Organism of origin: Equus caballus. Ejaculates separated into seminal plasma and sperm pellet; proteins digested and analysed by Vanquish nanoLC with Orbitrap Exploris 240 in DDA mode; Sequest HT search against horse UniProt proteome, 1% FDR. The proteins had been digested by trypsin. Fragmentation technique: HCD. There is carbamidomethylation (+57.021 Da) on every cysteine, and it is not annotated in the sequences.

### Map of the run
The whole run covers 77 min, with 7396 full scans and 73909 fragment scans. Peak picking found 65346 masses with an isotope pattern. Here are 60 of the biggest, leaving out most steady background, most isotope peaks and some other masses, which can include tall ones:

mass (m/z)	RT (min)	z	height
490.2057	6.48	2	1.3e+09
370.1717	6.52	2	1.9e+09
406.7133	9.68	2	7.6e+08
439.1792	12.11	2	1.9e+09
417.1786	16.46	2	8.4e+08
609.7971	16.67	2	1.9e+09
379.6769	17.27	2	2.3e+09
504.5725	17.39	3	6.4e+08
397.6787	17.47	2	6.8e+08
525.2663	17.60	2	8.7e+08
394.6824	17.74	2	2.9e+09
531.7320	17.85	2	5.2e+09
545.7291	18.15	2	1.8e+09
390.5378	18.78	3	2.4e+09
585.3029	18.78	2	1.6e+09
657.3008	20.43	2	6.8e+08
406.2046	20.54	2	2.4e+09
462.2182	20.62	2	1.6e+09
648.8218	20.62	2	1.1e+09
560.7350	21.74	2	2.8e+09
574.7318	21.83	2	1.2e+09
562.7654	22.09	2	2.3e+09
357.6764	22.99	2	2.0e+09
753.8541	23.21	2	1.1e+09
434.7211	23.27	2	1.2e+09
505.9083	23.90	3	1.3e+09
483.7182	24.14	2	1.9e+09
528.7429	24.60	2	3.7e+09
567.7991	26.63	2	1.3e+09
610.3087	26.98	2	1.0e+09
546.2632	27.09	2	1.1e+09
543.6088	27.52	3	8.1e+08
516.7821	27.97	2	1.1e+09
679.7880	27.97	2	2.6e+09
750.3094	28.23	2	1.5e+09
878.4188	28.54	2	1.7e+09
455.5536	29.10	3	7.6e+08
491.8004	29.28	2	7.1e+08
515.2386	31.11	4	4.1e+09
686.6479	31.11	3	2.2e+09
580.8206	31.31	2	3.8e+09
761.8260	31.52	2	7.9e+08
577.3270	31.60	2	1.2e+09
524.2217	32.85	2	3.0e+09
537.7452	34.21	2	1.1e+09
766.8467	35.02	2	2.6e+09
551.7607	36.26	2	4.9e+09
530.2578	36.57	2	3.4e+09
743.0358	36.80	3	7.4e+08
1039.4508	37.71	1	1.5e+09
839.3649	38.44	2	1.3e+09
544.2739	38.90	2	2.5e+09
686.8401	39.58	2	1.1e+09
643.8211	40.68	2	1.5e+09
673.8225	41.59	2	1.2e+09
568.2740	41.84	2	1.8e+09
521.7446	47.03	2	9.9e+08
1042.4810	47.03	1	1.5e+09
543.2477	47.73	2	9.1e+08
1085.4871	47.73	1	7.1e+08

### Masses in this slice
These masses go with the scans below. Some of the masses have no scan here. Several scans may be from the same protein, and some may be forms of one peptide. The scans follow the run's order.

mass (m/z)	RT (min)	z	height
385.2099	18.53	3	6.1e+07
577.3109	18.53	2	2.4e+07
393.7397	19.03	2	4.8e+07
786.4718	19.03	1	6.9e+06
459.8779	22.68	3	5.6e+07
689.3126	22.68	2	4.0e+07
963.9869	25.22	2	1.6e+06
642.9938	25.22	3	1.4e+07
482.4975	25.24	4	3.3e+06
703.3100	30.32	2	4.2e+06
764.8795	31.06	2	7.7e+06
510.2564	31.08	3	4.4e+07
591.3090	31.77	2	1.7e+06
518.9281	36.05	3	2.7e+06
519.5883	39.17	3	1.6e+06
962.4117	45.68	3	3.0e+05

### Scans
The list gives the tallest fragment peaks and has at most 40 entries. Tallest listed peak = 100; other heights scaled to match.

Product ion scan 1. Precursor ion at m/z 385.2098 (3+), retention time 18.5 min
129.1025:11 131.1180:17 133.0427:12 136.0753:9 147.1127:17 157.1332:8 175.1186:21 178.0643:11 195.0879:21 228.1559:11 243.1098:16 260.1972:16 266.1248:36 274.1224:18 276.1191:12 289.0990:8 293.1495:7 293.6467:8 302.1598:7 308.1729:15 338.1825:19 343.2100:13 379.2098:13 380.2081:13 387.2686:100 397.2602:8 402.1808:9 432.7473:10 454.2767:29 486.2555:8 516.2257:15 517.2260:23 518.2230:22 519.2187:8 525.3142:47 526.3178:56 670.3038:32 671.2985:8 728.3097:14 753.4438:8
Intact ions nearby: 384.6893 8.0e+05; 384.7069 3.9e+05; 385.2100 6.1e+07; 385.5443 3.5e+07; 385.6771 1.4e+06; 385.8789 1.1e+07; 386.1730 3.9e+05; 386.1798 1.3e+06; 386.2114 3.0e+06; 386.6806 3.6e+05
Interpretation: LCQNIAGHLK [firm]
Interpreted peaks: y1-H2O (129.1025); immonium C(cam) (133.0427); y1 (147.1127); y2 (260.1972); internal AGH (266.1248); b2 (274.1224); internal GHL (308.1729); p-H2O^3 (379.2098); y3 (397.2602); b3 (402.1808); y4 (454.2767); b4 (516.2257); y5 (525.3142)

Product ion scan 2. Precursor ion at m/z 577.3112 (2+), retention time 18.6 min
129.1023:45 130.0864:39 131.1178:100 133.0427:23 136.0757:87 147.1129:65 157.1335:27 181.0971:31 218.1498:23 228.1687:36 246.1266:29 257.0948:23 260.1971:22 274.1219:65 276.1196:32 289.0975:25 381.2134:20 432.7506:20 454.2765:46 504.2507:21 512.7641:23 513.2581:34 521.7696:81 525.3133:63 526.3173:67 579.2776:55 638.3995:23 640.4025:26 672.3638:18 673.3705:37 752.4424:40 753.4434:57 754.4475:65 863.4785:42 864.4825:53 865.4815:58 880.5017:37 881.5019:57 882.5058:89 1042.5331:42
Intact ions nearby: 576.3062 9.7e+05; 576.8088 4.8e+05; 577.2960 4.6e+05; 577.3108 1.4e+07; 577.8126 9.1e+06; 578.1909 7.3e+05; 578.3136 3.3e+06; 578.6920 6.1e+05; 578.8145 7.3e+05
Same neutral mass as scan 1, at another charge and at about the same time. The peaks in common include that scan's b2, y1, y2, y4 and y5.
Interpretation: LCQNIAGHLK [firm]
Interpreted peaks: y1-H2O (129.1023); y1-NH3 (130.0864); immonium C(cam) (133.0427); y1 (147.1129); a2 (246.1266); y2 (260.1971); b2 (274.1219); y4 (454.2765); y5 (525.3133); y6 (638.3995); y7 (752.4424); y8-NH3 (863.4785); y8 (880.5017)

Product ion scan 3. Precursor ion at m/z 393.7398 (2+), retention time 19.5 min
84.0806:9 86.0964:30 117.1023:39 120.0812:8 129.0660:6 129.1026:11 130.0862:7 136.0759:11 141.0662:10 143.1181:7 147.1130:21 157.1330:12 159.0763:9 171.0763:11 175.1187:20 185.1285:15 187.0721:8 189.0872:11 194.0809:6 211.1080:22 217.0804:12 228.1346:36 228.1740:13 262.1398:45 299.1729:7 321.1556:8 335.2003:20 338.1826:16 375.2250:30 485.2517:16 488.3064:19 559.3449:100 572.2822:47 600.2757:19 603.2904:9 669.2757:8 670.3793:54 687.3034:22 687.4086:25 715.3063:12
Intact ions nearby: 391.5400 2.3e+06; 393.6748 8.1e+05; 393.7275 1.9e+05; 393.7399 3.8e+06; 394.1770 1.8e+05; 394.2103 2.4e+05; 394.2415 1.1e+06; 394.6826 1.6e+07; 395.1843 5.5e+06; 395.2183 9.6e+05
Interpretation: VQALLDK [firm]
Interpreted peaks: immonium K-NH3 (84.0806); immonium L/I (86.0964); y1-H2O (129.1026); y1-NH3 (130.0862); y1 (147.1130); internal AL-CO (157.1330); internal AL (185.1285); b2-NH3 (211.1080); b2 (228.1346); y2 (262.1398); b3 (299.1729); y6-H2O^2 (335.2003); y3 (375.2250); y4 (488.3064); y5 (559.3449); y6-NH3 (670.3793); y6 (687.4086)

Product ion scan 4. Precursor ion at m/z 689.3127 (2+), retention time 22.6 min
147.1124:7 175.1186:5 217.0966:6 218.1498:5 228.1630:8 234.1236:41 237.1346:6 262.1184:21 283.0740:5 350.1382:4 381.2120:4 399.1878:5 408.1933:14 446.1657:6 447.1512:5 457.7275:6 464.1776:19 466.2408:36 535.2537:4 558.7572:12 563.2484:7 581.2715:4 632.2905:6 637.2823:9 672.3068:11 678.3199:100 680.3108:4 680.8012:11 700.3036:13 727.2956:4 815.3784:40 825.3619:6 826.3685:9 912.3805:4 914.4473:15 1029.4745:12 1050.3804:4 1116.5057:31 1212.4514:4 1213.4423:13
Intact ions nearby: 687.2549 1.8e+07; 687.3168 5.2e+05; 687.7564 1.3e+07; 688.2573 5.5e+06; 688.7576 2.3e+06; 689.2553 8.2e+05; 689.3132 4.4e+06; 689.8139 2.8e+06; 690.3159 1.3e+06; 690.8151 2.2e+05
Interpretation: NFSDVHPDYGAR [firm]
Interpreted peaks: y1 (175.1186); a2 (234.1236); internal VH (237.1346); b2 (262.1184); y7^2 (408.1933); b4-H2O (446.1657); b4-NH3 (447.1512); y8^2 (457.7275); b4 (464.1776); y4 (466.2408); a5 (535.2537); y10^2 (558.7572); b5 (563.2484); y5 (581.2715); y11^2 (632.2905); a6 (672.3068); y6 (678.3199); p-H2O^2 (680.3108); p-NH3^2 (680.8012); b6 (700.3036); y7 (815.3784); b8 (912.3805); y8 (914.4473); y9 (1029.4745); y10 (1116.5057)

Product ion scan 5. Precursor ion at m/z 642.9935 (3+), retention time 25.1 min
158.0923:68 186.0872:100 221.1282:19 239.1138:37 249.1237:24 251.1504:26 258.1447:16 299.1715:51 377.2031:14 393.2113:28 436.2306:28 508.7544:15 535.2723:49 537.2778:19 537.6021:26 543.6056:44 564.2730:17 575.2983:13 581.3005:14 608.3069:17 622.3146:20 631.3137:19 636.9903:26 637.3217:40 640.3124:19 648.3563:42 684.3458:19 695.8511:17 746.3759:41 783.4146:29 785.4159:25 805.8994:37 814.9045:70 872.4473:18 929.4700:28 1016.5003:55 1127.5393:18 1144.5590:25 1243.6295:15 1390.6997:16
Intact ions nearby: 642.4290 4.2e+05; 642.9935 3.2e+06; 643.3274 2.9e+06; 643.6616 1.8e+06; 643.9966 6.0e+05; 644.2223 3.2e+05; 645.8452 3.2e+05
Interpretation: NAIHTFVQSGSHLSATEK [firm]
Interpreted peaks: a2 (158.0923); b2 (186.0872); internal TF-CO (221.1282); internal HT (239.1138); internal TF (249.1237); internal IH (251.1504); y2-H2O (258.1447); b3 (299.1715); y3 (377.2031); y7^2 (393.2113); b4 (436.2306); y10^2 (508.7544); y5 (535.2723); b5 (537.2778); y15^3 (543.6056); y11-NH3^2 (564.2730); y16^3 (581.3005); y12^2 (622.3146); b12-H2O^2 (631.3137); p-H2O^3 (636.9903); p-NH3^3 (637.3217); b12^2 (640.3124); y6 (648.3563); b6 (684.3458); y13^2 (695.8511); y14^2 (746.3759); b7 (783.4146); y7 (785.4159); y15-H2O^2 (805.8994); y15^2 (814.9045); y8 (872.4473); y9 (929.4700); y10 (1016.5003); y11-NH3 (1127.5393); y11 (1144.5590); y12 (1243.6295); y13 (1390.6997)

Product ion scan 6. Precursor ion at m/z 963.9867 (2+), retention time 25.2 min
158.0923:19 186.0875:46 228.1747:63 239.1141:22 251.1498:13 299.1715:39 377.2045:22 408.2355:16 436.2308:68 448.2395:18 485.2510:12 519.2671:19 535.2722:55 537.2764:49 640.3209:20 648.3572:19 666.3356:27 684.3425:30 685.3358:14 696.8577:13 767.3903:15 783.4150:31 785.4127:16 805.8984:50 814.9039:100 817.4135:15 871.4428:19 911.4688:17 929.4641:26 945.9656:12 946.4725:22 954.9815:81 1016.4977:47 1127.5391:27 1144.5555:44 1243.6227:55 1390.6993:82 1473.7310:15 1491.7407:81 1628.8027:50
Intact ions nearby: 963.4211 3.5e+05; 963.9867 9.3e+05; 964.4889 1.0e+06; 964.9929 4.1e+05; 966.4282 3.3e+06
Same neutral mass as scan 5, in a different charge state and at about the same time. Recurring here: that scan's y6, y7, y9, y10, y11, y12, y13 and y15^2.
Interpretation: NAIHTFVQSGSHLSATEK [firm]
Interpreted peaks: a2 (158.0923); b2 (186.0875); internal HT (239.1141); internal IH (251.1498); b3 (299.1715); y3 (377.2045); a4 (408.2355); b4 (436.2308); y4 (448.2395); internal HTFV (485.2510); b5-H2O (519.2671); y5 (535.2722); b5 (537.2764); b12^2 (640.3209); y6 (648.3572); b6-H2O (666.3356); b6 (684.3425); b13^2 (696.8577); b7 (783.4150); y7 (785.4127); y15-H2O^2 (805.8984); y15^2 (814.9039); b16-H2O^2 (817.4135); y16^2 (871.4428); b8 (911.4688); y9 (929.4641); p-H2O^2 (954.9815); y10 (1016.4977); y11-NH3 (1127.5391); y11 (1144.5555); y12 (1243.6227); y13 (1390.6993); y14-H2O (1473.7310); y14 (1491.7407); y15 (1628.8027)

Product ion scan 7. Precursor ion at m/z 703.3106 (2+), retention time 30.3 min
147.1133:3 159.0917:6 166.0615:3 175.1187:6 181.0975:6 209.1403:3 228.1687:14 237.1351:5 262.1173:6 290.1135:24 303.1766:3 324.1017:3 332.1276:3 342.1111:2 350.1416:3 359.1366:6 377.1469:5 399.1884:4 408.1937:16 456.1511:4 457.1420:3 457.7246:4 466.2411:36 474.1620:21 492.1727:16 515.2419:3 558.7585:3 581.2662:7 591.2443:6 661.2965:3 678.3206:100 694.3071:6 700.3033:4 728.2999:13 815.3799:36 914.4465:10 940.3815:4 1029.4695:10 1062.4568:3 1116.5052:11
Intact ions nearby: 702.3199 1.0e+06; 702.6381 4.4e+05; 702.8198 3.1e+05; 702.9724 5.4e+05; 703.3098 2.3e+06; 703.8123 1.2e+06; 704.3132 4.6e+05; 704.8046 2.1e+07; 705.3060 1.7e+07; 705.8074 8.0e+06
Against scan 4, the neutral mass is about 28.00 Da heavier. Recurring here: scan 4's y6, y7, y7^2, y8, y8^2, y9, y10 and y10^2. Shifted by that mass: that scan's b2 to 290.1135, b4 to 492.1727, b5 to 591.2443, b6 to 728.2999, b8 to 940.3815.
Interpretation: (fo)-NFSDVHPDYGAR [good]
Interpreted peaks: y1 (175.1187); internal VH-CO (209.1403); internal VH (237.1351); a2 (262.1173); b2 (290.1135); y3 (303.1766); b3-H2O (359.1366); b3 (377.1469); y7-H2O^2 (399.1884); y7^2 (408.1937); y8^2 (457.7246); y4 (466.2411); b4-H2O (474.1620); b4 (492.1727); y9^2 (515.2419); y10^2 (558.7585); y5 (581.2662); b5 (591.2443); y6-NH3 (661.2965); y6 (678.3206); p-H2O^2 (694.3071); a6 (700.3033); b6 (728.2999); y7 (815.3799); y8 (914.4465); b8 (940.3815); y9 (1029.4695); y10 (1116.5052)

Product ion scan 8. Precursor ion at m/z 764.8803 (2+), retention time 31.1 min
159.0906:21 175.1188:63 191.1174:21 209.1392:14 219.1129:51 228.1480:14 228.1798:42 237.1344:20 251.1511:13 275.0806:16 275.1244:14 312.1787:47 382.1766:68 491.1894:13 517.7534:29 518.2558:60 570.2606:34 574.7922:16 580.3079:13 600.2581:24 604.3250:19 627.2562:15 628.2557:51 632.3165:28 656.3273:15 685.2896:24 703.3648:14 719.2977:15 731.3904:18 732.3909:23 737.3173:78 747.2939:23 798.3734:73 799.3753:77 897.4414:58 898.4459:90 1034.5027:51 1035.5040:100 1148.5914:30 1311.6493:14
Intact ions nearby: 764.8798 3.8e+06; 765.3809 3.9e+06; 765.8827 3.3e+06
Interpretation: AFYLHVLDEEHR [firm]
Interpreted peaks: y1 (175.1188); a2 (191.1174); b2 (219.1129); y2 (312.1787); b3 (382.1766); y8^2 (517.7534); y4 (570.2606); a5 (604.3250); b5 (632.3165); y5 (685.2896); b6 (731.3904); y6 (798.3734); y7 (897.4414); y8 (1034.5027)

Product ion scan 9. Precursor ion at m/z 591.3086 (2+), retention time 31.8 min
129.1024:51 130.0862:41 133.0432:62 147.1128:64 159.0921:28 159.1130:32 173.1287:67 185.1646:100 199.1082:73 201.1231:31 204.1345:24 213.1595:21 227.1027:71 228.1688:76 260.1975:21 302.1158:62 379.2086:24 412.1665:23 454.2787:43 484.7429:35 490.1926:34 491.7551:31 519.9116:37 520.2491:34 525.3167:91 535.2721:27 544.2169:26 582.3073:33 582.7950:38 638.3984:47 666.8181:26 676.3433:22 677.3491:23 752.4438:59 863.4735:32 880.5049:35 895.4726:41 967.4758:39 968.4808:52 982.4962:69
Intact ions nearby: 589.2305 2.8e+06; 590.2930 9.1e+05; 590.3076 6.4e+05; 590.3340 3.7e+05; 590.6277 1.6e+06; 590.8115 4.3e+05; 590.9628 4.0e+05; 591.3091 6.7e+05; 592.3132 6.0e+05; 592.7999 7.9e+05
Relative to scan 2, this peptide measures about 27.99 Da heavier. The peaks in common include that scan's y1, y2, y4, y5, y6, y7 and y8. Shifted by that mass: that scan's b2 to 302.1158.
Interpretation: (fo)-LCQNIAGHLK [good]
Interpreted peaks: y1-H2O (129.1024); y1-NH3 (130.0862); immonium C(cam) (133.0432); y1 (147.1128); y2 (260.1975); b2 (302.1158); internal IAGH (379.2086); b3-H2O (412.1665); y4 (454.2787); y5 (525.3167); b4 (544.2169); p-H2O^2 (582.3073); p-NH3^2 (582.7950); y6 (638.3984); y7 (752.4438); y8-NH3 (863.4735); y8 (880.5049)

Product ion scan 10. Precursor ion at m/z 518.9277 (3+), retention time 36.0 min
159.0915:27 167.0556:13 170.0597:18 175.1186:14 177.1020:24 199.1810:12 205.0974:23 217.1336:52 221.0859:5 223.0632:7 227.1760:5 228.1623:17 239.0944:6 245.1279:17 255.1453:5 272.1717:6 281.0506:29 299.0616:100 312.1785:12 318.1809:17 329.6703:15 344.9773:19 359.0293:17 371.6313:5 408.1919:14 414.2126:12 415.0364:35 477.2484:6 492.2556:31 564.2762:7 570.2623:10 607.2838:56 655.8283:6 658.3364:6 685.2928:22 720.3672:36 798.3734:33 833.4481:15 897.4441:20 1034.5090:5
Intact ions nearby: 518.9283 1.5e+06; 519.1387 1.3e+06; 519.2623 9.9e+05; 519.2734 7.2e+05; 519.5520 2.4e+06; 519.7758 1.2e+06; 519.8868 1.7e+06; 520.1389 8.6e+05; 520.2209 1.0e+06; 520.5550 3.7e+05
Compared with scan 8, this peptide measures about 26.02 Da heavier. Recurring here: that scan's y1, y2, y4, y5, y6, y7 and y8. Shifted by that mass: scan 8's b2 to 245.1279, b3 to 408.1919, b5 to 658.3364.
Interpretation: (+26)-AFYLHVLDEEHR [good]
Interpreted peaks: y1 (175.1186); a2 (217.1336); b2 (245.1279); y2 (312.1785); b5^2 (329.6703); b3 (408.1919); internal YLH (414.2126); y4 (570.2623); y10^2 (655.8283); b5 (658.3364); y5 (685.2928); y6 (798.3734); y7 (897.4441); y8 (1034.5090)

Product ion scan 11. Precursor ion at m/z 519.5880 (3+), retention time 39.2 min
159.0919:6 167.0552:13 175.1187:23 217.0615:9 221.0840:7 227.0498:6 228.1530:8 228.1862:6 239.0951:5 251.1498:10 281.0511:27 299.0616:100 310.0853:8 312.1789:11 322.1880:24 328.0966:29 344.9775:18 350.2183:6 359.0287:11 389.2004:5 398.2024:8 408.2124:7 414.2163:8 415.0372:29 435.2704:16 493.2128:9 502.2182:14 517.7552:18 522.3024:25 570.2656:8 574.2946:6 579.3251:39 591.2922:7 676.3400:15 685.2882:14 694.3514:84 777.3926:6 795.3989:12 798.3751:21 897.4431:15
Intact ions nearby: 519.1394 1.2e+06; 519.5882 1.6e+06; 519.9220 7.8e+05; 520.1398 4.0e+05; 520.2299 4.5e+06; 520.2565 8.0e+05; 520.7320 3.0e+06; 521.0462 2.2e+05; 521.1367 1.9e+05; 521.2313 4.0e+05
Against scan 8, the neutral mass is about 28.00 Da heavier. Recurring here: scan 8's y1, y2, y4, y5, y6, y7 and y8^2.
Interpretation: (fo)-AFYLHVLDEEHR [good]
Interpreted peaks: y1 (175.1187); y2 (312.1789); y8^2 (517.7552); y4 (570.2656); y9^2 (574.2946); y5 (685.2882); y6 (798.3751); y7 (897.4431)

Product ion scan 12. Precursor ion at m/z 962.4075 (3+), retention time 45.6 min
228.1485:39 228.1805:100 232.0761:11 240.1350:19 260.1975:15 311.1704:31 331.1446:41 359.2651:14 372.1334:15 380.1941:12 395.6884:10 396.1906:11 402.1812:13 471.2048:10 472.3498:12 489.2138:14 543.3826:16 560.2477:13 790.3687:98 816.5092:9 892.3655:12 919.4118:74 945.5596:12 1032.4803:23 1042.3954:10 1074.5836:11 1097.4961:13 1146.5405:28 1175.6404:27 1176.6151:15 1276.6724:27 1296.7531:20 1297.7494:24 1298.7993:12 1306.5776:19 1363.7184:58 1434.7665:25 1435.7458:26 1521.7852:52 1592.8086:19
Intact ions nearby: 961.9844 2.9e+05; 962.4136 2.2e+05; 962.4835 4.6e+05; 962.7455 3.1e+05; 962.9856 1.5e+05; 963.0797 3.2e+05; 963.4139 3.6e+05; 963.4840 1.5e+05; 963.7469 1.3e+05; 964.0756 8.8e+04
Interpretation: TSCNTWEYIYNFCNIEPCCVVR [good]
Interpreted peaks: y6^2 (395.6884); y6 (790.3687); y7 (919.4118); b8 (1042.3954); y9 (1146.5405); y10 (1306.5776)
Probably mixed in: VACASASTTEECIALVLK (2+), giving y2 (260.1975); b3 (331.1446); y3 (359.2651); b4 (402.1812); y4 (472.3498); b5 (489.2138); y5 (543.3826); b6 (560.2477); y9 (1074.5836); y10 (1175.6404); y12 (1363.7184); y14 (1521.7852)

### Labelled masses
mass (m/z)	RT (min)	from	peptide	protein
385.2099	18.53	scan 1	LCQNIAGHLK	CAT
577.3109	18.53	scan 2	LCQNIAGHLK	CAT
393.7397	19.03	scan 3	VQALLDK	CAT
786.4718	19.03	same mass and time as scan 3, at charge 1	VQALLDK	CAT
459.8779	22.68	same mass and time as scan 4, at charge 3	NFSDVHPDYGAR	CAT
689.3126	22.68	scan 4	NFSDVHPDYGAR	CAT
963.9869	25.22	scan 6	NAIHTFVQSGSHLSATEK	CAT
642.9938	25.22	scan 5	NAIHTFVQSGSHLSATEK	CAT
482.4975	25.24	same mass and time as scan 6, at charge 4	NAIHTFVQSGSHLSATEK	CAT
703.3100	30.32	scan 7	(fo)-NFSDVHPDYGAR	CAT
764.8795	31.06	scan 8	AFYLHVLDEEHR	CAT
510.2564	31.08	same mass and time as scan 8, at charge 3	AFYLHVLDEEHR	CAT
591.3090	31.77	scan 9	(fo)-LCQNIAGHLK	CAT
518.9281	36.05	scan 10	(+26)-AFYLHVLDEEHR	CAT
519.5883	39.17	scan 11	(fo)-AFYLHVLDEEHR	CAT
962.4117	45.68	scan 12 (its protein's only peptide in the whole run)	TSCNTWEYIYNFCNIEPCCVVR	DEFB113 (rests on one peptide)

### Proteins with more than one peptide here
- Scans 1, 2, 3, 4, 5, 6, 7, 8, 9, 10 and 11: 5 peptides of Catalase (CAT, F7D854). These scans cover residues 481-492, 495-504, 517-535 and 543-560 of its 563 residues.